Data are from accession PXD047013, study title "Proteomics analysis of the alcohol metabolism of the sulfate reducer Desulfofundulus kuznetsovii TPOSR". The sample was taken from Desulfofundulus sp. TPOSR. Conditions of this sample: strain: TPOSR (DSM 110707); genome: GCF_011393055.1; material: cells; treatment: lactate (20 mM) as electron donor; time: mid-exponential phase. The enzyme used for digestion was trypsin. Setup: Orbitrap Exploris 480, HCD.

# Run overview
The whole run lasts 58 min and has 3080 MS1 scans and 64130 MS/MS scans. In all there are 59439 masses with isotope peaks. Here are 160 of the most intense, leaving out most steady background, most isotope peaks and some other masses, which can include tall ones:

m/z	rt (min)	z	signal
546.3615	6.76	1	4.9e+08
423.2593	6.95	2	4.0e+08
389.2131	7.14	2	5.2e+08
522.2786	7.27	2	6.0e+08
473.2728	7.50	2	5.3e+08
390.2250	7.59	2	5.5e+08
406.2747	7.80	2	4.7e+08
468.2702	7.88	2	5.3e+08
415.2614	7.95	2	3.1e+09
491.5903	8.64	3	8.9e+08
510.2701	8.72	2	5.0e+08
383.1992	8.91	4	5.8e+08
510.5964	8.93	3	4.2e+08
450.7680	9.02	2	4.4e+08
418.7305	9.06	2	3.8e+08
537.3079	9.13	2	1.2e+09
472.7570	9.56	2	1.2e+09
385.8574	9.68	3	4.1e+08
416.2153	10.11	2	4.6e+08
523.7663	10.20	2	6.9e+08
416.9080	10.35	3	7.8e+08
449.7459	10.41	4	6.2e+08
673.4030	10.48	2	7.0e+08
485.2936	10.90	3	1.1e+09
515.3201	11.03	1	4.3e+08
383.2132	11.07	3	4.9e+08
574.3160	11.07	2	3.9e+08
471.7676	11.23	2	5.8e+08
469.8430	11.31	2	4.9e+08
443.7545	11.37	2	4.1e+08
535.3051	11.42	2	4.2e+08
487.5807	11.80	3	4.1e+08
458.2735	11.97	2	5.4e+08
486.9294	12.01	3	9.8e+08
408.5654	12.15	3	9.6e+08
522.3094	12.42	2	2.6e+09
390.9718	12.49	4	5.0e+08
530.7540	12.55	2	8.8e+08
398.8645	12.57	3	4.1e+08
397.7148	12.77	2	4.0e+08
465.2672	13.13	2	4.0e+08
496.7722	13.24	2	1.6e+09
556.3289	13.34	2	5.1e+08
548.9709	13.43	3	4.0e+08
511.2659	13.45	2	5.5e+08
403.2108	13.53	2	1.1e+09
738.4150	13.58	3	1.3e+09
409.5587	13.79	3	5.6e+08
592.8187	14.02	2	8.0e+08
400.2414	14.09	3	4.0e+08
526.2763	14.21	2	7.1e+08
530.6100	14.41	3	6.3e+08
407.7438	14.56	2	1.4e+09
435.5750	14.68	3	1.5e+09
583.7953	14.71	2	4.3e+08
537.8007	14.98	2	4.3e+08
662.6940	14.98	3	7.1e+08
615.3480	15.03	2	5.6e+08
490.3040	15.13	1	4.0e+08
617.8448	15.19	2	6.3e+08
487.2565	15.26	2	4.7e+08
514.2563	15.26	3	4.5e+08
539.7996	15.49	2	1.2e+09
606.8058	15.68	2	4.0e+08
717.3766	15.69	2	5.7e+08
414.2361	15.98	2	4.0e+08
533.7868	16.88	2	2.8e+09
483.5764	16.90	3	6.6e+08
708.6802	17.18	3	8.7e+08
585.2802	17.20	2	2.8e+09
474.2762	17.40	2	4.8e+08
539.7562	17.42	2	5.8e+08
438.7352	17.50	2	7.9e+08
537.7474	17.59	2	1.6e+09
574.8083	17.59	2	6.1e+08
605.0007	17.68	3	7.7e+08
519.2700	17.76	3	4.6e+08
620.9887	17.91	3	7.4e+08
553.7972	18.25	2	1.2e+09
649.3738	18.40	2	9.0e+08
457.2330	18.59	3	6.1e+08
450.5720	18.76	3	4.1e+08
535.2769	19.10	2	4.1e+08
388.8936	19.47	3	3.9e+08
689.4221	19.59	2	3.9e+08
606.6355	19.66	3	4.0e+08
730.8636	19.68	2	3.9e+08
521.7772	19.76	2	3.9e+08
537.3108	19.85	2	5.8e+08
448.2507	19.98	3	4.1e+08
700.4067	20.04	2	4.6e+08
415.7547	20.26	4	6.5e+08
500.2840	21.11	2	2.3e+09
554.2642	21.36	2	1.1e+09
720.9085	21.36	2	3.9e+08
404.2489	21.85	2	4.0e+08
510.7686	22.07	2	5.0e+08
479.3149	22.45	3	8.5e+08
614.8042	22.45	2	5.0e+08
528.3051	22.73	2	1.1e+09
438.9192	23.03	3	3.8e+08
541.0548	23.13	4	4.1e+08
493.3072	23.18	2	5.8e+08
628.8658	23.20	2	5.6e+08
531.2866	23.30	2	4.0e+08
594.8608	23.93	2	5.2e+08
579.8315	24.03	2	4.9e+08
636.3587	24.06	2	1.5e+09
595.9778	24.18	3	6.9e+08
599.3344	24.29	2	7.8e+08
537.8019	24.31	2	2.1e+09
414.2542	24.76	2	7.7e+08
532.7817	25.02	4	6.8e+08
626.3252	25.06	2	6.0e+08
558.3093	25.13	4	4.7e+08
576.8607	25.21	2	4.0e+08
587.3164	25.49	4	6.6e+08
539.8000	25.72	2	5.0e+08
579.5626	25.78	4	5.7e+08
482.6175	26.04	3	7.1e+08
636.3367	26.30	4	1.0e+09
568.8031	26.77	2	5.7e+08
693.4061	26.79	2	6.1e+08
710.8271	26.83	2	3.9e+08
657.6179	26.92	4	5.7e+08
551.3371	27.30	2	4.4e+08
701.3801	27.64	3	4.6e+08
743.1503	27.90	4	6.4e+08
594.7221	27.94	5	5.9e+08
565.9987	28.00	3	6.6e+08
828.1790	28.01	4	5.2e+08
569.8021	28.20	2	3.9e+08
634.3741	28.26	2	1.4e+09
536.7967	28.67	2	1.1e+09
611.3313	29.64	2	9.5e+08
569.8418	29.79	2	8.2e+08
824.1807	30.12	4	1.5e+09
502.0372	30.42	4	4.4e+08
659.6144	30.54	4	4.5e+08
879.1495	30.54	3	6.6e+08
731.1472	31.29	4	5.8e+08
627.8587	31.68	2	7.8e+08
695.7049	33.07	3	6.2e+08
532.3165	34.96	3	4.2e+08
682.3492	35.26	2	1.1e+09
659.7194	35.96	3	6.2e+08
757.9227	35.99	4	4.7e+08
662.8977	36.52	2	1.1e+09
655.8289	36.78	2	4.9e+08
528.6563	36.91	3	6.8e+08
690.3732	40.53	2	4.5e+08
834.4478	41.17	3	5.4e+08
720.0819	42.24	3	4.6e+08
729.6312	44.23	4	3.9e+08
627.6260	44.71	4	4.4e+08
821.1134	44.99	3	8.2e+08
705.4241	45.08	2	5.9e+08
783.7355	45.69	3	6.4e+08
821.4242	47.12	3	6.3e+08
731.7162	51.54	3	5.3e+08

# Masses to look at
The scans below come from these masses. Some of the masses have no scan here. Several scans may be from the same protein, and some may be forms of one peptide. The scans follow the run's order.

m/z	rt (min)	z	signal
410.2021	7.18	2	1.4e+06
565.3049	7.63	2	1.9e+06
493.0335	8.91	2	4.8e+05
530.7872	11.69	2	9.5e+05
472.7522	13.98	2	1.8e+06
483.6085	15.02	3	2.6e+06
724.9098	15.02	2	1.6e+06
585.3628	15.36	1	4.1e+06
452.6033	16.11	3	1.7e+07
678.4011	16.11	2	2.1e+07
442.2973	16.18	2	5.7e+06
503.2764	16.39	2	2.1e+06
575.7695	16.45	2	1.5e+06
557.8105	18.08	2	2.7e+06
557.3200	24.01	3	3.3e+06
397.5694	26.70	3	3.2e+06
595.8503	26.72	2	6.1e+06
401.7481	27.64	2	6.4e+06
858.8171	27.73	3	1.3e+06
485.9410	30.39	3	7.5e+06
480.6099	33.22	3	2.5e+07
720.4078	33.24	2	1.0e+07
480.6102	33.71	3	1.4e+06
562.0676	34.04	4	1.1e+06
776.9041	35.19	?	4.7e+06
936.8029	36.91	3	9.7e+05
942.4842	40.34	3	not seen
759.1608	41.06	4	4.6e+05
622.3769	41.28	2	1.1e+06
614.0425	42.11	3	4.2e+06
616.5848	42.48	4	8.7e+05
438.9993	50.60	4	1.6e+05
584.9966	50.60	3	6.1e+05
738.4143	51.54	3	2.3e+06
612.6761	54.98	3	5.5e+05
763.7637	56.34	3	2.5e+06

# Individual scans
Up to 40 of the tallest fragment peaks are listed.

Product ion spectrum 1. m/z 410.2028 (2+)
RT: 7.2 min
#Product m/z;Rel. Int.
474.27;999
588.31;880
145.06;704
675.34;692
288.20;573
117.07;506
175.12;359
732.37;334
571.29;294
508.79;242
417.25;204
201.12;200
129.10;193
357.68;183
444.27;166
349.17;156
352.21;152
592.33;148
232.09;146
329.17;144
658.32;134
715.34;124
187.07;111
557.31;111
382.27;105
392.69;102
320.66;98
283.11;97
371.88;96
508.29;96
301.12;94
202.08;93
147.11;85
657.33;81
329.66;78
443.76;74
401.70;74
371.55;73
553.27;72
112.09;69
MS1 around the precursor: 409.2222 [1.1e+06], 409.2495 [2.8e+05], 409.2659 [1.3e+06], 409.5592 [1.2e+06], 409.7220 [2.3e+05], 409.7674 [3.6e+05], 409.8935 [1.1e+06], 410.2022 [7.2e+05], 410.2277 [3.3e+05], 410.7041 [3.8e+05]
Assignment: SGSNGELR
Chance of being right: 0.99
Not ruled out: none found
Protein: Anti-sigma-W factor RsiW (SAMN02745219_02343, A0A1M6IIX3, Desulfofundulus thermosubterraneus)
Peak annotations: 112.09 [imm R-17], 117.07 [a2], 145.06 [b2], 175.12 [y1], 187.07 [internal GE], 202.08 [internal SN], 232.09 [b3], 283.11 [internal NGE-18], 288.20 [y2], 301.12 [internal NGE], 329.17 [y6-18(2+)], 329.66 [y6-17(2+)], 357.68 [y7-18(2+)], 417.25 [y3], 474.27 [y4], 571.29 [y5-17], 588.31 [y5], 657.33 [y6-18], 658.32 [y6-17], 675.34 [y6], 715.34 [y7-17], 732.37 [y7]

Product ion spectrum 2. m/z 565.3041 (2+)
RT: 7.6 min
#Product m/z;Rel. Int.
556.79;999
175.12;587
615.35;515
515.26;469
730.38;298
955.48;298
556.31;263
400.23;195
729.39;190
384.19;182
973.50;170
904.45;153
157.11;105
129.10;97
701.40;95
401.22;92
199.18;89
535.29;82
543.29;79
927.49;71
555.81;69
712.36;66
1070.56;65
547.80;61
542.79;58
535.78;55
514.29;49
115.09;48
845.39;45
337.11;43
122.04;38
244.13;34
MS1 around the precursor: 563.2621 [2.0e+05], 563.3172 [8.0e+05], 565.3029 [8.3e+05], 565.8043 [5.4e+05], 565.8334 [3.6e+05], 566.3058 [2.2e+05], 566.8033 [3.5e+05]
Assignment: RKDDTLPER
Chance of being right: 0.99
Not ruled out: none found
Protein: Aldehyde ferredoxin oxidoreductase (GFC01_00380, A0A6N7ILA7, Desulfofundulus thermobenzoicus)
Peak annotations: 157.11 [y1-18], 175.12 [y1], 384.19 [y3-17], 400.23 [b3], 401.22 [y3], 514.29 [y4], 515.26 [b4], 556.79 [precursor-17(2+)], 615.35 [y5], 701.40 [a6], 712.36 [b6-17], 729.39 [b6], 730.38 [y6], 927.49 [a8], 955.48 [b8], 973.50 [y8]

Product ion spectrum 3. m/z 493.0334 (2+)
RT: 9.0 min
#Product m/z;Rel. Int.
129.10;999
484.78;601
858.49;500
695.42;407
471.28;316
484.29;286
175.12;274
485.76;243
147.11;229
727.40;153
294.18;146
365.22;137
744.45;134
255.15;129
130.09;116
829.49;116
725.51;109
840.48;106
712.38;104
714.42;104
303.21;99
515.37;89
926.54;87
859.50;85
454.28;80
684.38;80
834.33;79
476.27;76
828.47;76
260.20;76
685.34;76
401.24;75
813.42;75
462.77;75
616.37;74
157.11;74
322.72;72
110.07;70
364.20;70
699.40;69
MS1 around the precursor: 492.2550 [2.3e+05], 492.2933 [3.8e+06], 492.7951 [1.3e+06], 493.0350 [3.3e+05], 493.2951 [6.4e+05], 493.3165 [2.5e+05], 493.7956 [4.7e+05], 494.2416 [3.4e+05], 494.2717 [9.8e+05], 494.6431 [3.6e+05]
Assignment: unknown

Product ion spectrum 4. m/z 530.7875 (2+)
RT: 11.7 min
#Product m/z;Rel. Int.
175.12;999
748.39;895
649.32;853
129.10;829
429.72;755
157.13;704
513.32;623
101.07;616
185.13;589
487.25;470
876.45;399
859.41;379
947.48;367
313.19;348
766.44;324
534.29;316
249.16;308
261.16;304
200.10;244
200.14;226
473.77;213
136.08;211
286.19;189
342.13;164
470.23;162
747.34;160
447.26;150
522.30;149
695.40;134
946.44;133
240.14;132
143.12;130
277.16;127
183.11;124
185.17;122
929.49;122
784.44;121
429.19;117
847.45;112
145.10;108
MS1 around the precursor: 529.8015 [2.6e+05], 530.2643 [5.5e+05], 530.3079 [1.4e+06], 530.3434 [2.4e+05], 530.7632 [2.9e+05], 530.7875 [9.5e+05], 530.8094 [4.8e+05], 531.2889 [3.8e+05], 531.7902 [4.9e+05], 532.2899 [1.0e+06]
Assignment: LAQVDSSVGGK
Chance of being right: 0.99
Not ruled out: none found
Protein: 3-dehydroquinate synthase (aroB, A0A1M6GFB4, Desulfofundulus thermosubterraneus)
Peak annotations: 101.07 [imm Q], 129.10 [y1-18], 157.13 [a2], 185.13 [b2], 200.10 [internal AQ], 261.16 [y3], 313.19 [b3], 429.72 [y9-18(2+)], 447.26 [y5], 534.29 [y6], 649.32 [y7], 748.39 [y8], 859.41 [y9-17], 876.45 [y9], 947.48 [y10]

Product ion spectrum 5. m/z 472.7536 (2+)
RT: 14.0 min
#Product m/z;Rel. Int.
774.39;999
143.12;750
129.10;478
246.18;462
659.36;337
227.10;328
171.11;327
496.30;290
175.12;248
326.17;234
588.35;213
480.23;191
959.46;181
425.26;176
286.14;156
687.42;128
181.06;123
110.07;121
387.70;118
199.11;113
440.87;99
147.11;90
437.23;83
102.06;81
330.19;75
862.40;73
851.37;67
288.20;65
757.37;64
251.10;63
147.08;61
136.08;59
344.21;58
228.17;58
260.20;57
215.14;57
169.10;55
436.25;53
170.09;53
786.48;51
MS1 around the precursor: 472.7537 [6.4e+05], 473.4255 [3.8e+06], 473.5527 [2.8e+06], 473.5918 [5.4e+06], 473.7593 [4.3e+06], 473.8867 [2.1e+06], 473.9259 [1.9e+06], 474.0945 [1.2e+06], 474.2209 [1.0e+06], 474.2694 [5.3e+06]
Assignment: AVDYAHIR
Chance of being right: 0.99
Not ruled out: none found
Protein: Putative protease (SAMN02745219_01370, A0A1M6F5E0, Desulfofundulus thermosubterraneus)
Peak annotations: 110.07 [imm H], 136.08 [imm Y], 143.12 [a2], 171.11 [b2], 175.12 [y1], 286.14 [b3], 288.20 [y2], 330.19 [y5(2+)], 387.70 [y6(2+)], 425.26 [y3], 437.23 [y7(2+)], 496.30 [y4], 659.36 [y5], 757.37 [y6-17], 774.39 [y6]

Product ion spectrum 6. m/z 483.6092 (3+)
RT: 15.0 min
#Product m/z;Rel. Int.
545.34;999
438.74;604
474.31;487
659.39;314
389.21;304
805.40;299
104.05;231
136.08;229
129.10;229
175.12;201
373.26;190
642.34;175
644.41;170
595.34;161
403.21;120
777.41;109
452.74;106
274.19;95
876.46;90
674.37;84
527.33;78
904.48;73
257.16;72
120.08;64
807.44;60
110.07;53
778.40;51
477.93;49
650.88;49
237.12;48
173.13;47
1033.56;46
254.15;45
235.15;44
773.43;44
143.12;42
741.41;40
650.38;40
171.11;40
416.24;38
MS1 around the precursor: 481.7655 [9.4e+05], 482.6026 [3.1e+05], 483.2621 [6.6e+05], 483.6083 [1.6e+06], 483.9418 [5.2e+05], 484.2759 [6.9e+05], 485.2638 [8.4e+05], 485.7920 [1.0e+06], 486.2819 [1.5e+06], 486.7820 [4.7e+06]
Assignment: MKRPEYVATVVR
Chance of being right: 0.99
Not ruled out: none found
Protein: Putative protease (SAMN02745219_01370, A0A1M6F5E0, Desulfofundulus thermosubterraneus)
Peak annotations: 104.05 [imm M], 136.08 [imm Y], 143.12 [internal VA-28], 171.11 [internal VA], 175.12 [y1], 257.16 [y2-17], 274.19 [y2], 373.26 [y3], 403.21 [b6(2+)], 416.24 [b3], 452.74 [b7(2+)], 474.31 [y4], 477.93 [precursor-17(3+)], 527.33 [y5-18], 545.34 [y5], 595.34 [y10(2+)], 642.34 [b5], 644.41 [y6], 650.38 [y11-18(2+)], 650.88 [y11-17(2+)], 659.39 [y11(2+)], 777.41 [a6], 805.40 [b6], 904.48 [b7], 1033.56 [y9]

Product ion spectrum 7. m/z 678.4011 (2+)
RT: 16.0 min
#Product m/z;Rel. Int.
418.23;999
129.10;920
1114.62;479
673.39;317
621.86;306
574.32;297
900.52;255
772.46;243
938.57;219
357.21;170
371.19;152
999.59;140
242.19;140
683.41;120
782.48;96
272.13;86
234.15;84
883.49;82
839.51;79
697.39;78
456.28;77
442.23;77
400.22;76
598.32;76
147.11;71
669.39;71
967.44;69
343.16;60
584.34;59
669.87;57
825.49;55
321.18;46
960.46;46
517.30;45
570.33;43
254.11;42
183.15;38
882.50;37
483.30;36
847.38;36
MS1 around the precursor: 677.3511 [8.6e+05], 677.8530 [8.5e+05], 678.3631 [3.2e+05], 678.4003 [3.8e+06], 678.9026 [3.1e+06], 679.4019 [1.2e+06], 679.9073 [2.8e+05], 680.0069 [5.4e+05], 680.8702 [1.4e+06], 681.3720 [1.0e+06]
Assignment: IKDVQVVGVPSSK
Chance of being right: 0.99
Not ruled out: none found
Protein: Fatty-acyl-CoA synthase (SAMN02745219_01463, A0A1M6FGX7, Desulfofundulus thermosubterraneus)
Peak annotations: 129.10 [y1-18], 147.11 [y1], 234.15 [y2], 242.19 [b2], 254.11 [internal PSS-18], 272.13 [internal PSS], 321.18 [y3], 357.21 [b3], 371.19 [internal VPSS], 400.22 [y4-18], 418.23 [y4], 442.23 [internal DVQV], 456.28 [b4], 517.30 [y5], 574.32 [y6], 584.34 [b5], 621.86 [y12(2+)], 673.39 [y7], 683.41 [b6], 772.46 [y8], 782.48 [b7], 839.51 [b8], 882.50 [y9-18], 883.49 [y9-17], 900.52 [y9], 938.57 [b9], 999.59 [y10], 1114.62 [y11]

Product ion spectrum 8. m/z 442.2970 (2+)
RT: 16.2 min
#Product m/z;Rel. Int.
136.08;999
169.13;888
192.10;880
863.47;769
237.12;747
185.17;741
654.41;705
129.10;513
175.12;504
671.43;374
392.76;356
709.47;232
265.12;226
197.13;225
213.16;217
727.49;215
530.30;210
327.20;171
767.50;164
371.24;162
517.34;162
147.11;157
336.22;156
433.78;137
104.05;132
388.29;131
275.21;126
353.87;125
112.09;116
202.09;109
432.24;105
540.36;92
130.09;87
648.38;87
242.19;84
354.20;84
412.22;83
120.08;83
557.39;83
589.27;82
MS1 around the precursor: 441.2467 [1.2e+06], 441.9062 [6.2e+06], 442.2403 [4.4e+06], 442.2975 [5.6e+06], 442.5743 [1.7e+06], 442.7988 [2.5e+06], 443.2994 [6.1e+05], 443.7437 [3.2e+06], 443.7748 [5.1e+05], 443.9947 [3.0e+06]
Assignment: VINLIRR
Chance of being right: 0.65
Not ruled out: none of these, 0.35
Protein: 3-dehydroquinate synthase (aroB, A0A1M6GFB4, Desulfofundulus thermosubterraneus), if the peptide is right
Peak annotations: 112.09 [imm R-17], 175.12 [y1], 185.17 [a2], 213.16 [b2], 327.20 [b3], 336.22 [y5(2+)], 392.76 [y6(2+)], 433.78 [precursor-17(2+)], 540.36 [y4-17], 557.39 [y4], 654.41 [y5-17], 671.43 [y5], 709.47 [b6]

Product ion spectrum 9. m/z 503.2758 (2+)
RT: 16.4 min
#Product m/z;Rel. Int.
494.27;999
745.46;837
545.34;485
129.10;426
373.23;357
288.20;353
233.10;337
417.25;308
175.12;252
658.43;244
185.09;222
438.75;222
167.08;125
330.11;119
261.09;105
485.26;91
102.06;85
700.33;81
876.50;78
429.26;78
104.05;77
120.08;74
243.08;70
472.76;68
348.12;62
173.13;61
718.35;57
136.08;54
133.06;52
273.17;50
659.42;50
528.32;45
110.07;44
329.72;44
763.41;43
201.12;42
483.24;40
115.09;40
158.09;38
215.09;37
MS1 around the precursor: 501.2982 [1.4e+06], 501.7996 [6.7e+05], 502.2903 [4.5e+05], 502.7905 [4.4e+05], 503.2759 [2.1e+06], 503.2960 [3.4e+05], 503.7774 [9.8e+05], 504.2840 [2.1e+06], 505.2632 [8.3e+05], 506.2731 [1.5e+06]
Assignment: EMSLKEIR
Chance of being right: 0.99
Not ruled out: none found
Protein: Putative protease (SAMN02745219_01370, A0A1M6F5E0, Desulfofundulus thermosubterraneus)
Peak annotations: 102.06 [a1], 104.05 [imm M], 158.09 [y1-17], 173.13 [internal SL-28], 175.12 [y1], 201.12 [internal SL], 233.10 [a2], 243.08 [b2-18], 261.09 [b2], 273.17 [y4(2+)], 288.20 [y2], 329.72 [y5(2+)], 330.11 [b3-18], 348.12 [b3], 373.23 [y6(2+)], 417.25 [y3], 438.75 [y7(2+)], 494.27 [precursor-18(2+)], 528.32 [y4-17], 545.34 [y4], 658.43 [y5], 700.33 [b6-18], 718.35 [b6], 745.46 [y6], 876.50 [y7]

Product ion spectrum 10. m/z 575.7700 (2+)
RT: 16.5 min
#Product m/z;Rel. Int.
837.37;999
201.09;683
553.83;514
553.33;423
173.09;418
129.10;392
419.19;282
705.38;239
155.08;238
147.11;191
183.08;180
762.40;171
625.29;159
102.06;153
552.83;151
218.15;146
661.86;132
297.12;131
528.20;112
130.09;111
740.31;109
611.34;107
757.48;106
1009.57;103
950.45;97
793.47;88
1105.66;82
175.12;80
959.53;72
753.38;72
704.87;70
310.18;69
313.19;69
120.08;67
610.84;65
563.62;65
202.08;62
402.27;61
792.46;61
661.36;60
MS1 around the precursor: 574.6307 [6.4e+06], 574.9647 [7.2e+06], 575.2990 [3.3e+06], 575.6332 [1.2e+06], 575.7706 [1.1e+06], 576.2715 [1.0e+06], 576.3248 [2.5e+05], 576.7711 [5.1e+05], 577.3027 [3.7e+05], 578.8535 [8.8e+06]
Assignment: AEIPDGEEYK
Chance of being right: 0.99
Not ruled out: none found
Protein: 3-dehydroquinate synthase (aroB, A0A1M6GFB4, Desulfofundulus thermosubterraneus)
Peak annotations: 102.06 [imm E], 129.10 [y1-18], 130.09 [y1-17], 147.11 [y1], 173.09 [a2], 183.08 [b2-18], 201.09 [b2], 310.18 [y2], 419.19 [y7(2+)], 528.20 [internal PDGEE], 625.29 [y5], 740.31 [y6], 837.37 [y7], 950.45 [y8]

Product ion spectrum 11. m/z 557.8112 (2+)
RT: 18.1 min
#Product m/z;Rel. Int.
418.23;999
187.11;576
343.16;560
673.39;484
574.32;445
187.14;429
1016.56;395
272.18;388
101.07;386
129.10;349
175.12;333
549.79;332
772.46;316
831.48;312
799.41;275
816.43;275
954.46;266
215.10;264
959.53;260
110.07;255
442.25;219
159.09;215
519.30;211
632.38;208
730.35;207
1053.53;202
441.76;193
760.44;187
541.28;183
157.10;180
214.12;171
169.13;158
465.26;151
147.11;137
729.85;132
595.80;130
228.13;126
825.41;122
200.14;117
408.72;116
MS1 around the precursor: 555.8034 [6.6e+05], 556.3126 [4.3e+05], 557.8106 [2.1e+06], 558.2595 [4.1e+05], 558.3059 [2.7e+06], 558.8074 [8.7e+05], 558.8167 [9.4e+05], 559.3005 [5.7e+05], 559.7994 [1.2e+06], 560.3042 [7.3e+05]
Against scan 7, the neutral mass is about 241.18 Da lighter. Recurring here: scan 7's y1, y4, y6, y7 and y8. Shifted by that mass: scan 7's b4 to 215.10 (b2 here), b5 to 343.16 (b3 here).
Assignment: DVQVVGVPSSK
Chance of being right: 0.99
Not ruled out: none found
Protein: Fatty-acyl-CoA synthase (SAMN02745219_01463, A0A1M6FGX7, Desulfofundulus thermosubterraneus)
Peak annotations: 101.07 [imm Q], 129.10 [y1-18], 147.11 [y1], 187.11 [a2], 215.10 [b2], 343.16 [b3], 418.23 [y4], 441.76 [y9-18(2+)], 442.25 [y9-17(2+)], 574.32 [y6], 673.39 [y7], 772.46 [y8]

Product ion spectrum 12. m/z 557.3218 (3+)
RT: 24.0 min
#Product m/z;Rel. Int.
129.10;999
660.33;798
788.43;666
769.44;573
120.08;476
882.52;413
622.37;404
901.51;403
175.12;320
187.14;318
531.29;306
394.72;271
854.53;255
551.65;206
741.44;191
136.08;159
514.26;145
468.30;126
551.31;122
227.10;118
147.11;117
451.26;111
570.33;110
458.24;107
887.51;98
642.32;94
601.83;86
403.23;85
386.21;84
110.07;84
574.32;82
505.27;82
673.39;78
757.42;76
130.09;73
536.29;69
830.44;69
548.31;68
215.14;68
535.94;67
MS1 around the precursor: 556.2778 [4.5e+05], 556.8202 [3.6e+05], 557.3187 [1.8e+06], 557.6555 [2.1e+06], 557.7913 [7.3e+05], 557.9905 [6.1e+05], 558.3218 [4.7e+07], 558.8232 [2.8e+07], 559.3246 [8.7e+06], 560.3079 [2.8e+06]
Assignment: RPLTPEFLKGQLDR
Chance of being right: 0.65
Not ruled out: none of these, 0.35
Protein: Putative protease (SAMN02745219_01370, A0A1M6F5E0, Desulfofundulus thermosubterraneus), if the peptide is right
Peak annotations: 120.08 [imm F], 175.12 [y1], 386.21 [y3-17], 403.23 [y3], 468.30 [b4], 514.26 [y4-17], 531.29 [y4], 551.31 [precursor-18(3+)], 551.65 [precursor-17(3+)], 570.33 [b10(2+)], 601.83 [y10(2+)], 757.42 [y13(2+)]

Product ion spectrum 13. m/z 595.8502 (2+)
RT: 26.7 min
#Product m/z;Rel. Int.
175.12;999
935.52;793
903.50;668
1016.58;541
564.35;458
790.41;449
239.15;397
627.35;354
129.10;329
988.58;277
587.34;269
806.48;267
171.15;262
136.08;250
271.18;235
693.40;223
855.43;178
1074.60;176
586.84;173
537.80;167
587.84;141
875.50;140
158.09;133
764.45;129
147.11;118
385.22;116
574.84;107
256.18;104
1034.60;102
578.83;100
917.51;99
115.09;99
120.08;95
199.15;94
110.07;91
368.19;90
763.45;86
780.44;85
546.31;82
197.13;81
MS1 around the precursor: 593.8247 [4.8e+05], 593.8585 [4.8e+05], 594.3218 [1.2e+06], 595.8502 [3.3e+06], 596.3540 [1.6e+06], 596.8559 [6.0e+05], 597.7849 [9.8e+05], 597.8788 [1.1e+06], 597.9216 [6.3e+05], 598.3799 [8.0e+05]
Assignment: VRELEYLLR
Chance of being right: 0.99
Not ruled out: none found
Protein: Fatty-acyl-CoA synthase (SAMN02745219_01463, A0A1M6FGX7, Desulfofundulus thermosubterraneus)
Peak annotations: 136.08 [imm Y], 158.09 [y1-17], 175.12 [y1], 239.15 [b2-17], 256.18 [b2], 271.18 [y2-17], 368.19 [b3-17], 385.22 [b3], 537.80 [y8-17(2+)], 546.31 [y8(2+)], 564.35 [y4], 586.84 [precursor-18(2+)], 587.34 [precursor-17(2+)], 627.35 [b5], 693.40 [y5], 790.41 [b6], 806.48 [y6], 875.50 [a7], 903.50 [b7], 917.51 [y7-18], 935.52 [y7], 988.58 [a8], 1016.58 [b8], 1074.60 [y8-17]

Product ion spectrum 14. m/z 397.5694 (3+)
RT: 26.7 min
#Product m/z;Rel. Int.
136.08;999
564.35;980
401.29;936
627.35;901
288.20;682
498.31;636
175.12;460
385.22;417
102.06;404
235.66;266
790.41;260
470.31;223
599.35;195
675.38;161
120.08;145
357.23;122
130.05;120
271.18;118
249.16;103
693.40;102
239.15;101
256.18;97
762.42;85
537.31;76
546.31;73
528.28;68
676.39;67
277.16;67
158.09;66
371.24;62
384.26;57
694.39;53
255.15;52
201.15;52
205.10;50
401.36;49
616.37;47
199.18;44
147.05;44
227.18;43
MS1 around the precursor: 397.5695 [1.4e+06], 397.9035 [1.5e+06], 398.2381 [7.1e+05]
Same neutral mass as scan 13, in a different charge state and at about the same time. Shared peaks include scan 13's b2, b3, b5, b6, y1, y4, y5 and y8(2+).
Assignment: VRELEYLLR
Chance of being right: 0.99
Not ruled out: none found
Protein: Fatty-acyl-CoA synthase (SAMN02745219_01463, A0A1M6FGX7, Desulfofundulus thermosubterraneus)
Peak annotations: 102.06 [imm E], 136.08 [imm Y], 158.09 [y1-17], 175.12 [y1], 199.18 [internal LL-28], 201.15 [y3(2+)], 227.18 [internal LL], 239.15 [b2-17], 249.16 [internal YL-28], 256.18 [b2], 271.18 [y2-17], 277.16 [internal YL], 288.20 [y2], 357.23 [a3], 384.26 [y3-17], 385.22 [b3], 401.29 [y3], 470.31 [a4], 498.31 [b4], 528.28 [internal RELE], 537.31 [y8-18(2+)], 546.31 [y8(2+)], 564.35 [y4], 599.35 [a5], 627.35 [b5], 675.38 [y5-18], 693.40 [y5], 762.42 [a6], 790.41 [b6]

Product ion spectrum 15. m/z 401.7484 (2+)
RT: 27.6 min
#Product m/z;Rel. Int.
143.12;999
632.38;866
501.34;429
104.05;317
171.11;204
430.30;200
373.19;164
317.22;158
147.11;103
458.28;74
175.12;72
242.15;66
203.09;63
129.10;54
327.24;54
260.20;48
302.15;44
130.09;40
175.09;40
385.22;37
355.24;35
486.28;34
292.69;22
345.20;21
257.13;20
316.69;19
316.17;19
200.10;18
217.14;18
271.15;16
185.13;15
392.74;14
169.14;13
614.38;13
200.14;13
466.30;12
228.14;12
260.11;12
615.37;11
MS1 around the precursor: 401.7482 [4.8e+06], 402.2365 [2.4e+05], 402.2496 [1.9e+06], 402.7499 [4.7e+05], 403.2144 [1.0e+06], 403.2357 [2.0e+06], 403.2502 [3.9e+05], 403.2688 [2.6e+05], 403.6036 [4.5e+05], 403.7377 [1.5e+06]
Assignment: GLMALGIK
Chance of being right: 0.99
Not ruled out: none found
Protein: Fatty-acyl-CoA synthase (SAMN02745219_01463, A0A1M6FGX7, Desulfofundulus thermosubterraneus)
Peak annotations: 104.05 [imm M], 129.10 [y1-18], 130.09 [y1-17], 143.12 [a2], 147.11 [y1], 171.11 [b2], 175.09 [internal MA-28], 185.13 [internal AL], 203.09 [internal MA], 242.15 [internal ALG], 260.20 [y2], 302.15 [b3], 316.17 [internal LMA], 316.69 [y6(2+)], 317.22 [y3], 345.20 [a4], 355.24 [internal ALGI], 373.19 [b4], 392.74 [precursor-18(2+)], 430.30 [y4], 458.28 [a5], 486.28 [b5], 501.34 [y5], 632.38 [y6]

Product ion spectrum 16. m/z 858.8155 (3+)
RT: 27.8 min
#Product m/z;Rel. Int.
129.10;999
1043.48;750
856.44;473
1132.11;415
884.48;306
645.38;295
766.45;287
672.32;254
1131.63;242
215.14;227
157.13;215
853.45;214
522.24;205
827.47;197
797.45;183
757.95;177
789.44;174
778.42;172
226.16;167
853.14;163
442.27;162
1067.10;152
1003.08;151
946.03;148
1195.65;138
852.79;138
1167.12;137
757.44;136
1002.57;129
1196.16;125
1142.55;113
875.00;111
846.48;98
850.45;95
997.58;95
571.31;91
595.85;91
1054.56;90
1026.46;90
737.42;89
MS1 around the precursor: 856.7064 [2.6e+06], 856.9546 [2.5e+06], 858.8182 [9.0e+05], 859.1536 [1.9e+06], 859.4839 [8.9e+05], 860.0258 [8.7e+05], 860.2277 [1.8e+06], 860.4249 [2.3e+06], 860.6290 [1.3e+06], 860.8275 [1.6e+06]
Assignment: AIKEELGDPRVQVAAIGPAGENLVK
Chance of being right: 0.90
Not ruled out: none found
Protein: Aldehyde ferredoxin oxidoreductase (GFC01_00380, A0A6N7ILA7, Desulfofundulus thermobenzoicus)
Peak annotations: 129.10 [y1-18], 157.13 [a2], 442.27 [b4], 571.31 [b5], 789.44 [b15(2+)], 827.47 [y8], 853.14 [precursor-17(3+)], 856.44 [b8], 884.48 [y9], 946.03 [y19(2+)], 997.58 [y10], 1002.57 [y20(2+)], 1067.10 [y21(2+)], 1131.63 [y22(2+)], 1195.65 [y23(2+)]

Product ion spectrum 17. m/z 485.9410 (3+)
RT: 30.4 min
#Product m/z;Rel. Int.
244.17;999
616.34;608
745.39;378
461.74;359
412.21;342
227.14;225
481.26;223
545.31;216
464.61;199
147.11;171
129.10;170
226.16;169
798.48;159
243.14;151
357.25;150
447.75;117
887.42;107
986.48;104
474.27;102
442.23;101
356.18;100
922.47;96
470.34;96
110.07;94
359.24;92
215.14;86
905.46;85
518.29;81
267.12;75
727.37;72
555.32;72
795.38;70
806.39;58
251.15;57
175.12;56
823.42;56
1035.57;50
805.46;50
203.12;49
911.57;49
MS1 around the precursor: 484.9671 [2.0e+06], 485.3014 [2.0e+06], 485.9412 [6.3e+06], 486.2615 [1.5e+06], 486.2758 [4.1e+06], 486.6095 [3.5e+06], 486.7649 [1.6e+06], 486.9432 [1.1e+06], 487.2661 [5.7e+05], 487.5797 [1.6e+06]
Assignment: M(+15.99)FLHLGGDVIIPK
Chance of being right: 0.99
Not ruled out: none found
Protein: DUF370 domain-containing protein (SAMN02745219_00790, A0A1M6D1N4, Desulfofundulus thermosubterraneus)
Peak annotations: 110.07 [imm H], 129.10 [y1-18], 147.11 [y1], 226.16 [y2-18], 227.14 [y2-17], 244.17 [y2], 267.12 [a2], 357.25 [y3], 464.61 [precursor-64(3+)], 470.34 [y4], 481.26 [b4-64], 798.48 [y8], 823.42 [b8-64], 887.42 [b8], 911.57 [y9], 986.48 [b9], 1035.57 [b10-64]

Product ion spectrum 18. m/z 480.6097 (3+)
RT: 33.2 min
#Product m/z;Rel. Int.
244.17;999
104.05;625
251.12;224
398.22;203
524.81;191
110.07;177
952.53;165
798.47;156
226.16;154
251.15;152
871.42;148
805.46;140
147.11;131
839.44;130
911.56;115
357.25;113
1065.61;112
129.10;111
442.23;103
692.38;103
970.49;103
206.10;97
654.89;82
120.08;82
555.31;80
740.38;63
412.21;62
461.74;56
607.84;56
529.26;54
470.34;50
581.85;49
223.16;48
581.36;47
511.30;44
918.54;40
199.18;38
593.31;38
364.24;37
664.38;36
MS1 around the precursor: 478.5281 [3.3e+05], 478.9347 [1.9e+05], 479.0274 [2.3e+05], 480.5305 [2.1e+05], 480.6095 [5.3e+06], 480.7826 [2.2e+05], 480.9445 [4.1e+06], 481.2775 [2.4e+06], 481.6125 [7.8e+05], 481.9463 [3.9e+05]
Against scan 17, this peptide measures about 15.99 Da lighter. Shared peaks include that scan's y1, y2, y3, y4, y8 and y9. Moved by the same mass: scan 17's b8 to 871.42, b9 to 970.49.
Assignment: MFLHLGGDVIIPK
Chance of being right: 0.99
Not ruled out: none found
Protein: DUF370 domain-containing protein (SAMN02745219_00790, A0A1M6D1N4, Desulfofundulus thermosubterraneus)
Peak annotations: 104.05 [imm M], 110.07 [imm H], 120.08 [imm F], 129.10 [y1-18], 147.11 [y1], 223.16 [internal LH-28], 226.16 [y2-18], 244.17 [y2], 251.12 [a2], 251.15 [internal LH], 357.25 [y3], 364.24 [internal LHL], 398.22 [internal FLH], 470.34 [y4], 511.30 [internal FLHL], 524.81 [y10(2+)], 529.26 [b4], 581.36 [y11(2+)], 581.85 [y11(2+) 13C], 654.89 [y12(2+)], 798.47 [y8], 871.42 [b8], 911.56 [y9], 970.49 [b9]

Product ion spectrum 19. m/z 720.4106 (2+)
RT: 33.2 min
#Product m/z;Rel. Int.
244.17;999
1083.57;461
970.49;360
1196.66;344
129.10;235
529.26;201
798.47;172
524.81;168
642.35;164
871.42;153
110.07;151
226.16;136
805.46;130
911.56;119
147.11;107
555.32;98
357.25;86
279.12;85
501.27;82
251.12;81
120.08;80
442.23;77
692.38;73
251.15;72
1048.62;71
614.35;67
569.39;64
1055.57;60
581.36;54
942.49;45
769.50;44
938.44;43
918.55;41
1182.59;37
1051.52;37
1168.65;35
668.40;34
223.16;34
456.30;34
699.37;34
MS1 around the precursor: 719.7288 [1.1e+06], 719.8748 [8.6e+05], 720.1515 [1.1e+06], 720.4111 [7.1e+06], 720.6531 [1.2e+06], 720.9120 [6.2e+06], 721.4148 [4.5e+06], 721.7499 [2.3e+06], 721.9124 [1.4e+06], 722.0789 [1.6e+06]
Same neutral mass as scan 18, at another charge and at about the same time. The peaks in common include that scan's b8, b9, y1, y2, y3, y8, y9 and y10(2+).
Assignment: MFLHLGGDVIIPK
Chance of being right: 0.99
Not ruled out: none found
Protein: DUF370 domain-containing protein (SAMN02745219_00790, A0A1M6D1N4, Desulfofundulus thermosubterraneus)
Peak annotations: 110.07 [imm H], 120.08 [imm F], 129.10 [y1-18], 147.11 [y1], 223.16 [internal LH-28], 226.16 [y2-18], 244.17 [y2], 251.12 [a2], 251.15 [internal LH], 279.12 [b2], 357.25 [y3], 501.27 [a4], 524.81 [y10(2+)], 529.26 [b4], 614.35 [a5], 642.35 [b5], 699.37 [b6], 798.47 [y8], 871.42 [b8], 911.56 [y9], 942.49 [a9], 970.49 [b9], 1048.62 [y10], 1055.57 [a10], 1083.57 [b10], 1196.66 [b11]

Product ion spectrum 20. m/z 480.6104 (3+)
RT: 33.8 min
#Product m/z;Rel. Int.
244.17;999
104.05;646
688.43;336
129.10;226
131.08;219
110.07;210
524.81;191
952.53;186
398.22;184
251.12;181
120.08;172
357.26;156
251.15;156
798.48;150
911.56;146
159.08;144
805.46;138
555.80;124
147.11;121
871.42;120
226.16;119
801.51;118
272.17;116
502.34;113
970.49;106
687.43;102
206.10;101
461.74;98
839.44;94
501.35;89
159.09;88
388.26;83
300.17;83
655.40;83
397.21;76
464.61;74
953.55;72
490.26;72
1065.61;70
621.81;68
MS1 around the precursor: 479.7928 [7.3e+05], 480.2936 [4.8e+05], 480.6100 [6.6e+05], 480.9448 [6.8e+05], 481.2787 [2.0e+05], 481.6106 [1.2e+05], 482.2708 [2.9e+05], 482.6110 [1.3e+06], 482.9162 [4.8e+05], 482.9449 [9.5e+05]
Same precursor as scan 18. Recurring here: scan 18's b8, b9, y1, y2, y3, y8, y9 and y10(2+).
Assignment: MFLHLGGDVIIPK
Chance of being right: 0.99
Not ruled out: none found
Protein: DUF370 domain-containing protein (SAMN02745219_00790, A0A1M6D1N4, Desulfofundulus thermosubterraneus)
Peak annotations: 104.05 [imm M], 110.07 [imm H], 120.08 [imm F], 129.10 [y1-18], 147.11 [y1], 226.16 [y2-18], 244.17 [y2], 251.12 [a2], 251.15 [internal LH], 357.26 [y3], 398.22 [internal FLH], 524.81 [y10(2+)], 798.48 [y8], 871.42 [b8], 911.56 [y9], 970.49 [b9]

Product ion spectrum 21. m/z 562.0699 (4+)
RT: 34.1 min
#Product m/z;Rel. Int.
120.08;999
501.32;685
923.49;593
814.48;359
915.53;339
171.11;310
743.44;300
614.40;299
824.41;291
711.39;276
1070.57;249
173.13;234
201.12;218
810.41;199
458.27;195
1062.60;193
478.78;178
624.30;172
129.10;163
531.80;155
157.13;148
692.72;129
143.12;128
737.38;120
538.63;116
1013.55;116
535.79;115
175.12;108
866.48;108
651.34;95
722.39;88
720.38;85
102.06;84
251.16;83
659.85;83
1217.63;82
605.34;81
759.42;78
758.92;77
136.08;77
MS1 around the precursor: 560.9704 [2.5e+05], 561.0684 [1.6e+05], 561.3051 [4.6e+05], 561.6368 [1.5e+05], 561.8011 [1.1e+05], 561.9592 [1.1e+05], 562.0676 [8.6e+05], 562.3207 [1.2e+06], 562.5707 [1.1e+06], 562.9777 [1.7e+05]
Assignment: IGALARPEDIFFTAELPKTR
Chance of being right: 0.90
Not ruled out: none found
Protein: Acetyl-coenzyme A synthetase (acsA, A0A1M6ANU2, Desulfofundulus thermosubterraneus)
Peak annotations: 102.06 [imm E], 120.08 [imm F], 143.12 [a2], 171.11 [b2], 175.12 [y1], 251.16 [y4(2+)], 458.27 [y8(2+)], 501.32 [y4], 531.80 [y9(2+)], 605.34 [y10(2+)], 614.40 [y5], 711.39 [y19(3+)], 743.44 [y6], 814.48 [y7], 915.53 [y8], 923.49 [b9], 1062.60 [y9]

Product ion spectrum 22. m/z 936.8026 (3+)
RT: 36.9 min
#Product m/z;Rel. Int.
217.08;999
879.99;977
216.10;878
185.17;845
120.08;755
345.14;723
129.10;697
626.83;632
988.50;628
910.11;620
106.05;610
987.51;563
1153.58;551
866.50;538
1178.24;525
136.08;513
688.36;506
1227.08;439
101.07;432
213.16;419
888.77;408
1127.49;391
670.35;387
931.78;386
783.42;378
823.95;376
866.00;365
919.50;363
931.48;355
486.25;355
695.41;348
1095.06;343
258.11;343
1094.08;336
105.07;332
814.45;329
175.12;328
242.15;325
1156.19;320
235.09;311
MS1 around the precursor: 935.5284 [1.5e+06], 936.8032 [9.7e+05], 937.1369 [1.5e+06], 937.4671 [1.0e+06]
Assignment: VLGDTTTLADPSVVAQIKEQYESQES
Chance of being right: 0.90
Not ruled out: none found
Protein: Acetyl-coenzyme A synthetase (acsA, A0A1M6ANU2, Desulfofundulus thermosubterraneus)
Peak annotations: 101.07 [imm Q], 106.05 [y1], 136.08 [imm Y], 185.17 [a2], 213.16 [b2], 217.08 [y2-18], 235.09 [y2], 345.14 [y3-18], 670.35 [b7-18], 688.36 [b7], 987.51 [b10], 988.50 [b10 13C], 1127.49 [y9], 1153.58 [b12-18]

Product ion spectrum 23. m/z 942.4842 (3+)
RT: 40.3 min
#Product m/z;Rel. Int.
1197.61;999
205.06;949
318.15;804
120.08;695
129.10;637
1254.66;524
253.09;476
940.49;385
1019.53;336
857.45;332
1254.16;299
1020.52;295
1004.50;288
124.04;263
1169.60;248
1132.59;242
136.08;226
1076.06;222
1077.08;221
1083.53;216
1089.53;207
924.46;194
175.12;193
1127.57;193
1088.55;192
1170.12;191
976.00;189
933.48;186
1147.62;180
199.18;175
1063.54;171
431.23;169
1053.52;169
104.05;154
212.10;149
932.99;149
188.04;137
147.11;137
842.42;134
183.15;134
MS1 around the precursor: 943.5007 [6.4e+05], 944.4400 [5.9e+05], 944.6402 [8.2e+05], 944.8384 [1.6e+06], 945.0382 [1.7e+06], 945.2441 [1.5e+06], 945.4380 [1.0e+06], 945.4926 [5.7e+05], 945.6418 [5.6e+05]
Assignment: GM(+15.99)ILGGELSAPVFFEKQFPSQAIGER as its M+1 isotope
Chance of being right: 0.90
Not ruled out: none found
Protein: Carbon-nitrogen hydrolase (SAMN02745219_00130, A0A1M6AGE3, Desulfofundulus thermosubterraneus)
Peak annotations: 104.05 [imm M], 120.08 [imm F], 175.12 [y1], 205.06 [b2], 318.15 [b3], 431.23 [b4], 842.42 [y14(2+)], 857.45 [y8], 940.49 [y16(2+)], 976.00 [y17(2+)], 1004.50 [y9], 1019.53 [y18(2+)], 1076.06 [y19(2+)], 1132.59 [y10], 1197.61 [y22(2+)], 1254.16 [y23(2+)], 1254.66 [y23(2+) 13C]

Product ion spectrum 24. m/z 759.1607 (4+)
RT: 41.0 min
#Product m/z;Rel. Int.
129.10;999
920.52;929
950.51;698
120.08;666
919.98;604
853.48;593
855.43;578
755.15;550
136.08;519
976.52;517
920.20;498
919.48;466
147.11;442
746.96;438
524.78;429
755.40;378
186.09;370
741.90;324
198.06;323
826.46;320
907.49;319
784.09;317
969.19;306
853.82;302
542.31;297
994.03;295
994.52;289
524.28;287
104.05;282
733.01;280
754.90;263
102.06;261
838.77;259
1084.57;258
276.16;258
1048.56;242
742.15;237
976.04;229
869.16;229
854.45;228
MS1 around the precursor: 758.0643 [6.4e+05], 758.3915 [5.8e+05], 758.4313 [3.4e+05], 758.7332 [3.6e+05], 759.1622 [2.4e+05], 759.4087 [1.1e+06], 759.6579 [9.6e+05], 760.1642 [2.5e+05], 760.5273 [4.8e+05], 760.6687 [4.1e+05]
Assignment: ANEDKVLEALLKEERTFPPPAYFVEK
Chance of being right: 0.90
Not ruled out: none found
Protein: Acetyl-coenzyme A synthetase (acsA, A0A1M6ANU2, Desulfofundulus thermosubterraneus)
Peak annotations: 102.06 [imm E], 120.08 [imm F], 129.10 [y1-18], 136.08 [imm Y], 147.11 [y1], 186.09 [b2], 276.16 [y2], 524.28 [y9(2+)], 754.90 [precursor-17(4+)], 755.15 [precursor-17(4+) 13C], 755.40 [y19(3+)], 855.43 [y14(2+)], 919.48 [y15(2+)], 919.98 [y15(2+) 13C], 950.51 [y8], 976.04 [y16(2+)], 994.03 [b17(2+)]

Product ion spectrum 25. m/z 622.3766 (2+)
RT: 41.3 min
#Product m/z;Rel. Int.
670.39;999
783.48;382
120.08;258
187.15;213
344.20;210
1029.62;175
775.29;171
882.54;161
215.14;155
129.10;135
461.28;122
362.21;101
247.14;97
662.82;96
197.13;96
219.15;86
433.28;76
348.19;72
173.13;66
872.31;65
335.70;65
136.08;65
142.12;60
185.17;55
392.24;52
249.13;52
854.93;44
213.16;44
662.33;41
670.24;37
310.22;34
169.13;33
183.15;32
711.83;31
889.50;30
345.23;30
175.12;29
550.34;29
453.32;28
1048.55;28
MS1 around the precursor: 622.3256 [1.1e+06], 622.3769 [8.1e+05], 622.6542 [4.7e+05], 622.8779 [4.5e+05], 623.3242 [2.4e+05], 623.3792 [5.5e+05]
Assignment: LTFVLPVEIGR
Chance of being right: 0.99
Not ruled out: none found
Protein: 3-dehydroquinate synthase (aroB, A0A1M6GFB4, Desulfofundulus thermosubterraneus)
Peak annotations: 120.08 [imm F], 175.12 [y1], 185.17 [internal VL-28], 187.15 [a2], 197.13 [b2-18], 213.16 [internal VL], 215.14 [b2], 219.15 [internal FV-28], 247.14 [internal FV], 249.13 [internal TF], 310.22 [internal VLP], 335.70 [y6(2+)], 344.20 [b3-18], 345.23 [y3], 348.19 [internal TFV], 362.21 [b3], 392.24 [y7(2+)], 433.28 [a4], 461.28 [b4], 670.39 [y6], 783.48 [y7], 882.54 [y8], 1029.62 [y9]

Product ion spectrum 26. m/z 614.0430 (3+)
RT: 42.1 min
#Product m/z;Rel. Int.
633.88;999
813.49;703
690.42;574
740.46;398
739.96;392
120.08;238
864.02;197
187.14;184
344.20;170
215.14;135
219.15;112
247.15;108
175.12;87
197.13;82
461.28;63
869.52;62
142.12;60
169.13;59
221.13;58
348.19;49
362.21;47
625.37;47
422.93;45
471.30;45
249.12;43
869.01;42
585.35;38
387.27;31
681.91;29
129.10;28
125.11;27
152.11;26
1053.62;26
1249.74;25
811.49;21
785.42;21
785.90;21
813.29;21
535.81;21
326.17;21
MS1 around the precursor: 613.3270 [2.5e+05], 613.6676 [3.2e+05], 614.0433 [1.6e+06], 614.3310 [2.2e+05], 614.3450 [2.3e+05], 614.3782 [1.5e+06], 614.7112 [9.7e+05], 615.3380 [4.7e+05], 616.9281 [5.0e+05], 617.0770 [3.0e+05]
Compared with scan 25, this peptide measures about 596.37 Da heavier. The peaks in common include scan 25's b2, b3, b4 and y1. Moved by the same mass, divided by the ion's charge: that scan's y6(2+) to 633.88 (y11(2+) here), y7(2+) to 690.42 (y12(2+) here).
Assignment: LTFVLPVEIGRVEIVR
Chance of being right: 0.99
Not ruled out: none found
Protein: 3-dehydroquinate synthase (aroB, A0A1M6GFB4, Desulfofundulus thermosubterraneus)
Peak annotations: 120.08 [imm F], 175.12 [y1], 187.14 [a2], 197.13 [b2-18], 215.14 [b2], 219.15 [internal FV-28], 221.13 [internal TF-28], 247.15 [internal FV], 249.12 [internal TF], 326.17 [internal PVE], 344.20 [b3-18], 348.19 [internal TFV], 362.21 [b3], 387.27 [y3], 461.28 [b4], 471.30 [y8(2+)], 585.35 [y10(2+)], 625.37 [y11-17(2+)], 633.88 [y11(2+)], 681.91 [y12-17(2+)], 690.42 [y12(2+)], 739.96 [y13(2+)], 740.46 [y13(2+) 13C], 811.49 [y7-17], 813.49 [y14(2+)], 864.02 [y15(2+)], 1053.62 [y9-17], 1249.74 [y11-17]

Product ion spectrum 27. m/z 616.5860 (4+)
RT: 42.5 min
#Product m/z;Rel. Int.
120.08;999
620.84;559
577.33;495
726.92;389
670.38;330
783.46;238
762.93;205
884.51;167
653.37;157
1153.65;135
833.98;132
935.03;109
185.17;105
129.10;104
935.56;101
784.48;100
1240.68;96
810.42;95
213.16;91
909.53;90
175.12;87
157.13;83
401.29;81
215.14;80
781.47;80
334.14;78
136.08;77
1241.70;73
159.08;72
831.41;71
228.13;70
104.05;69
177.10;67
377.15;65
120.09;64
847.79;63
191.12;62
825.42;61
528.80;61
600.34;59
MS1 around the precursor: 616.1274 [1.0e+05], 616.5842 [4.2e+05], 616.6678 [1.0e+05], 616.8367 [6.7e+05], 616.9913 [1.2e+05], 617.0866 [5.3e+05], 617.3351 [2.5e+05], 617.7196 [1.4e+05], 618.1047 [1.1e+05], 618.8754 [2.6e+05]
Assignment: GGFDAFTTTLLVSPFQKHDLIR
Chance of being right: 0.99
Not ruled out: none found
Protein: Epoxyqueuosine reductase QueH (queH, A0A6N7IUX1, Desulfofundulus thermobenzoicus)
Peak annotations: 120.08 [imm F], 175.12 [y1], 185.17 [internal LV-28], 213.16 [internal LV], 215.14 [internal TL], 334.14 [internal FDA], 377.15 [b4], 401.29 [y3], 528.80 [y8(2+)], 577.33 [y9(2+)], 620.84 [y10(2+)], 653.37 [y5], 670.38 [y11(2+)], 726.92 [y12(2+)], 781.47 [y6], 783.46 [y13(2+)], 833.98 [y14(2+)], 884.51 [y15(2+)], 909.53 [y7], 935.03 [y16(2+)], 1153.65 [y9], 1240.68 [y10]

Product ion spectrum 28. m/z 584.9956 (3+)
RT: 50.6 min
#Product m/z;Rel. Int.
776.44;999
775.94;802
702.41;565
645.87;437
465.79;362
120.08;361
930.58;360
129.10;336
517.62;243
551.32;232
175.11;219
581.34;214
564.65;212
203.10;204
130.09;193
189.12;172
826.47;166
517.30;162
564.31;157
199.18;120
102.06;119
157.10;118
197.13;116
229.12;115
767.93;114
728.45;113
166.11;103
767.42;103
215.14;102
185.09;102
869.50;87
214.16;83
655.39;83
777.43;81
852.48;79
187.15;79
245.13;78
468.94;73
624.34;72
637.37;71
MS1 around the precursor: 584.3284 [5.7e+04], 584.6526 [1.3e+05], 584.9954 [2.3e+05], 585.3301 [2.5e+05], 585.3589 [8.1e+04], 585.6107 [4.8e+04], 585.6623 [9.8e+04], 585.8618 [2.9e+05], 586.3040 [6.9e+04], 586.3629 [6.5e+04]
Assignment: TTFLEKLIAEFERR
Chance of being right: 0.99
Not ruled out: none found
Protein: Molybdopterin guanine dinucleotide biosynthesis accessory protein MobB (SAMN02745219_00096, A0A1M6AC92, Desulfofundulus thermosubterraneus)
Peak annotations: 102.06 [imm E], 120.08 [imm F], 166.11 [y2(2+)], 175.11 [a2], 185.09 [b2-18], 203.10 [b2], 517.30 [y8(2+)], 551.32 [y13(3+)], 581.34 [y9(2+)], 645.87 [y10(2+)], 702.41 [y11(2+)], 767.42 [y12-17(2+)], 767.93 [y12-17(2+) 13C], 775.94 [y12(2+)], 776.44 [y12(2+) 13C], 826.47 [y13(2+)]

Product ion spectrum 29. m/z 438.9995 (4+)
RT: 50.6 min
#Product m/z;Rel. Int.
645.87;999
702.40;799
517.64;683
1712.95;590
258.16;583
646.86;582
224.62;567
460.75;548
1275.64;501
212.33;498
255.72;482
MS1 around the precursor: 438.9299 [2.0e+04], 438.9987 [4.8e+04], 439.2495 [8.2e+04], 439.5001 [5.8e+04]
Assignment: TTFLEKLIAEFERR
Chance of being right: 0.90
Not ruled out: none found
Protein: Molybdopterin guanine dinucleotide biosynthesis accessory protein MobB (SAMN02745219_00096, A0A1M6AC92, Desulfofundulus thermosubterraneus)
Peak annotations: 460.75 [y7(2+)], 517.64 [y12(3+)], 645.87 [y10(2+)], 702.40 [y11(2+)]

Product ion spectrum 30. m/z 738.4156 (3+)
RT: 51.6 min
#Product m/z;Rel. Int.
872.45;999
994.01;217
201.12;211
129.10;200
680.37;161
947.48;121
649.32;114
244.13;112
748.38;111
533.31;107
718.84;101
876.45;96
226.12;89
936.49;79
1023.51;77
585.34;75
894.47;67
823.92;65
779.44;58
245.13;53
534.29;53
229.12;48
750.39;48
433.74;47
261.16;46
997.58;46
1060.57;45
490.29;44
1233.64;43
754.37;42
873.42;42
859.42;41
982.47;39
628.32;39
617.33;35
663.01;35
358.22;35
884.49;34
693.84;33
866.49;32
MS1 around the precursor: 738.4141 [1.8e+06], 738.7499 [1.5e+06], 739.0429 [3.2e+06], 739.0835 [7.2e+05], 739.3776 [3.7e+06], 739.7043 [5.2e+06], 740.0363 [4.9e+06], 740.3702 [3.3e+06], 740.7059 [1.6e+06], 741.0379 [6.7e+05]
Compared with scan 4, the neutral mass is about 1152.66 Da heavier. Shared peaks include that scan's y3, y6, y7, y8, y9 and y10.
Assignment: GVPFIQVPTTLLAQVDSSVGGK
Chance of being right: 0.90
Not ruled out: none found
Protein: 3-dehydroquinate synthase (aroB, A0A1M6GFB4, Desulfofundulus thermosubterraneus)
Peak annotations: 129.10 [a2], 244.13 [y3-17], 261.16 [y3], 358.22 [internal PFI], 534.29 [y6], 585.34 [internal PFIQV], 649.32 [y7], 748.38 [y8], 859.42 [y9-17], 876.45 [y9], 947.48 [y10], 1060.57 [y11]

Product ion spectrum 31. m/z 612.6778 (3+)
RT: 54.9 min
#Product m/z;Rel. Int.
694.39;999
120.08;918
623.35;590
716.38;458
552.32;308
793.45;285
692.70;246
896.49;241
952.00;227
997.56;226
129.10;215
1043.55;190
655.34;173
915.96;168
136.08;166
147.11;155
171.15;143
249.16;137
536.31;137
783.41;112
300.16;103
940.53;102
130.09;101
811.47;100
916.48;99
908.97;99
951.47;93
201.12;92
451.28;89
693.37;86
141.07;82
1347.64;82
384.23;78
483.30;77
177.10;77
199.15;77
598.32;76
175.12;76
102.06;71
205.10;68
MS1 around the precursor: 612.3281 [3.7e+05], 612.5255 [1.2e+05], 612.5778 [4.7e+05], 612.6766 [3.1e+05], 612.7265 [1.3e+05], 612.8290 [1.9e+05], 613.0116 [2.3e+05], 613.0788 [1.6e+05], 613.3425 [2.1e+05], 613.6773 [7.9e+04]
Assignment: LGGGVVGDLAGFVAATYLR
Chance of being right: 0.99
Not ruled out: none found
Protein: 3-dehydroquinate synthase (aroB, A0A1M6GFB4, Desulfofundulus thermosubterraneus)
Peak annotations: 120.08 [imm F], 136.08 [imm Y], 171.15 [internal VV-28], 175.12 [y1], 177.10 [internal GF-28], 199.15 [internal VV], 205.10 [internal GF], 300.16 [internal DLA], 384.23 [b5], 451.28 [y3], 483.30 [b6], 552.32 [y4], 623.35 [y5], 655.34 [b8], 694.39 [y6], 793.45 [y7], 896.49 [b11], 940.53 [y8], 997.56 [y9], 1043.55 [b12]

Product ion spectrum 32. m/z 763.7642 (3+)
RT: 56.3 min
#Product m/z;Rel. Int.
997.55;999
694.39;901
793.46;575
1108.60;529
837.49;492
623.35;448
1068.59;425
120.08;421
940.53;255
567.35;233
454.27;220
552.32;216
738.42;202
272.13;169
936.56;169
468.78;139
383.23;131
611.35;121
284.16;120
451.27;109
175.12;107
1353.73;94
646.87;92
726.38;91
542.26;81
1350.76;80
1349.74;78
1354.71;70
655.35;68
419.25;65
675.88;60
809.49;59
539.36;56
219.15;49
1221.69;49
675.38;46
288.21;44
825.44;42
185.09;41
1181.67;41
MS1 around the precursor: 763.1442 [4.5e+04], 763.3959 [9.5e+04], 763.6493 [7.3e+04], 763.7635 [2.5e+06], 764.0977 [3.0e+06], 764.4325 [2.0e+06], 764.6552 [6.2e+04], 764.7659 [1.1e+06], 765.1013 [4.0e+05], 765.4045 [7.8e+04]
Compared with scan 31, the neutral mass is about 453.26 Da heavier. The peaks in common include that scan's y1, y3, y4, y5, y6, y7, y8 and y9. Shifted by that mass: that scan's b5 to 837.49 (b10 here), b6 to 936.56 (b11 here), b8 to 1108.60 (b13 here), b11 to 1349.74 (b16 here).
Assignment: SPVVALGGGVVGDLAGFVAATYLR
Chance of being right: 0.98
Not ruled out: none found
Protein: 3-dehydroquinate synthase (aroB, A0A1M6GFB4, Desulfofundulus thermosubterraneus)
Peak annotations: 120.08 [imm F], 175.12 [y1], 185.09 [b2], 272.13 [internal VGD], 284.16 [b3], 288.21 [y2], 383.23 [b4], 451.27 [y3], 454.27 [b5], 539.36 [a6], 552.32 [y4], 567.35 [b6], 623.35 [y5], 694.39 [y6], 738.42 [b9], 793.46 [y7], 809.49 [a10], 837.49 [b10], 936.56 [b11], 940.53 [y8], 997.55 [y9], 1068.59 [y10], 1108.60 [b13], 1181.67 [y11], 1221.69 [b14], 1349.74 [b16], 1353.73 [y13]

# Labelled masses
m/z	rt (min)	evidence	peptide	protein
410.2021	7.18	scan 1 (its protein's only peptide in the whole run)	SGSNGELR	Anti-sigma-W factor RsiW (A0A1M6IIX3) (rests on one peptide)
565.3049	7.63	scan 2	RKDDTLPER	Aldehyde ferredoxin oxidoreductase (A0A6N7ILA7)
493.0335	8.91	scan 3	no label	-
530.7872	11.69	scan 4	LAQVDSSVGGK	aroB
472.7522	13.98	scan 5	AVDYAHIR	Putative protease (A0A1M6F5E0)
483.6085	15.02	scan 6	MKRPEYVATVVR	Putative protease (A0A1M6F5E0)
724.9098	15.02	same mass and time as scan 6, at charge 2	MKRPEYVATVVR	Putative protease (A0A1M6F5E0)
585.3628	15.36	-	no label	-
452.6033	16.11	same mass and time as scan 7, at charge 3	IKDVQVVGVPSSK	Fatty-acyl-CoA synthase (A0A1M6FGX7)
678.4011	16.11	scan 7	IKDVQVVGVPSSK	Fatty-acyl-CoA synthase (A0A1M6FGX7)
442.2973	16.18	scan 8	VINLIRR (uncertain)	aroB, if the peptide is right
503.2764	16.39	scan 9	EMSLKEIR	Putative protease (A0A1M6F5E0)
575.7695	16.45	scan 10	AEIPDGEEYK	aroB
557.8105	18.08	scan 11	DVQVVGVPSSK	Fatty-acyl-CoA synthase (A0A1M6FGX7)
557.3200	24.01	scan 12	RPLTPEFLKGQLDR (uncertain)	Putative protease (A0A1M6F5E0), if the peptide is right
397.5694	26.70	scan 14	VRELEYLLR	Fatty-acyl-CoA synthase (A0A1M6FGX7)
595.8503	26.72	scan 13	VRELEYLLR	Fatty-acyl-CoA synthase (A0A1M6FGX7)
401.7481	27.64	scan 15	GLMALGIK	Fatty-acyl-CoA synthase (A0A1M6FGX7)
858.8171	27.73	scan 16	AIKEELGDPRVQVAAIGPAGENLVK	Aldehyde ferredoxin oxidoreductase (A0A6N7ILA7)
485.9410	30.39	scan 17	M(+15.99)FLHLGGDVIIPK	DUF370 domain-containing protein (A0A1M6D1N4)
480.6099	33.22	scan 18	MFLHLGGDVIIPK	DUF370 domain-containing protein (A0A1M6D1N4)
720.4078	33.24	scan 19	MFLHLGGDVIIPK	DUF370 domain-containing protein (A0A1M6D1N4)
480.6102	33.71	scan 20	MFLHLGGDVIIPK	DUF370 domain-containing protein (A0A1M6D1N4)
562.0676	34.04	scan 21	IGALARPEDIFFTAELPKTR	acsA
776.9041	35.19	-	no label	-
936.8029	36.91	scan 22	VLGDTTTLADPSVVAQIKEQYESQES	acsA
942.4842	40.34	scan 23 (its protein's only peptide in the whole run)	GM(+15.99)ILGGELSAPVFFEKQFPSQAIGER as its M+1 isotope	Carbon-nitrogen hydrolase (A0A1M6AGE3) (rests on one peptide)
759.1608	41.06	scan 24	ANEDKVLEALLKEERTFPPPAYFVEK	acsA
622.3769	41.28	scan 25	LTFVLPVEIGR	aroB
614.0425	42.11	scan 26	LTFVLPVEIGRVEIVR	aroB
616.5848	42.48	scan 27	GGFDAFTTTLLVSPFQKHDLIR	queH
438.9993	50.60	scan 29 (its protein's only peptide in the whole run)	TTFLEKLIAEFERR	Molybdopterin guanine dinucleotide biosynthesis accessory protein MobB (A0A1M6AC92) (rests on one peptide)
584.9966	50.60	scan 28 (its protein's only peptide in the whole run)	TTFLEKLIAEFERR	Molybdopterin guanine dinucleotide biosynthesis accessory protein MobB (A0A1M6AC92) (rests on one peptide)
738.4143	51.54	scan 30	GVPFIQVPTTLLAQVDSSVGGK	aroB
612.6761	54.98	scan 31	LGGGVVGDLAGFVAATYLR	aroB
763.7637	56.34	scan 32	SPVVALGGGVVGDLAGFVAATYLR	aroB

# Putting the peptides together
- Scans 2 and 16: 2 peptides of Aldehyde ferredoxin oxidoreductase (GFC01_00380, A0A6N7ILA7, Desulfofundulus thermobenzoicus). These scans cover residues 150-174 and 551-559 of its 612 residues.
- Scans 4, 10, 25, 26, 30, 31 and 32: 7 peptides of 3-dehydroquinate synthase (aroB, A0A1M6GFB4, Desulfofundulus thermosubterraneus). These scans cover residues 68-77, 98-143 and 331-346 of its 362 residues. Scan 8 may belong here too.
- Scans 5, 6 and 9: 3 peptides of Putative protease (SAMN02745219_01370, A0A1M6F5E0, Desulfofundulus thermosubterraneus). These scans cover residues 54-61, 146-153 and 252-263 of its 851 residues. Scan 12 may belong here too.
- Scans 7, 11, 13, 14 and 15: 4 peptides of Fatty-acyl-CoA synthase (SAMN02745219_01463, A0A1M6FGX7, Desulfofundulus thermosubterraneus). These scans cover residues 50-57, 95-103 and 465-477 of its 554 residues.
- Scans 21, 22 and 24: 3 peptides of Acetyl-coenzyme A synthetase (acsA, A0A1M6ANU2, Desulfofundulus thermosubterraneus). These scans cover residues 2-27, 590-609 and 626-651 of its 651 residues.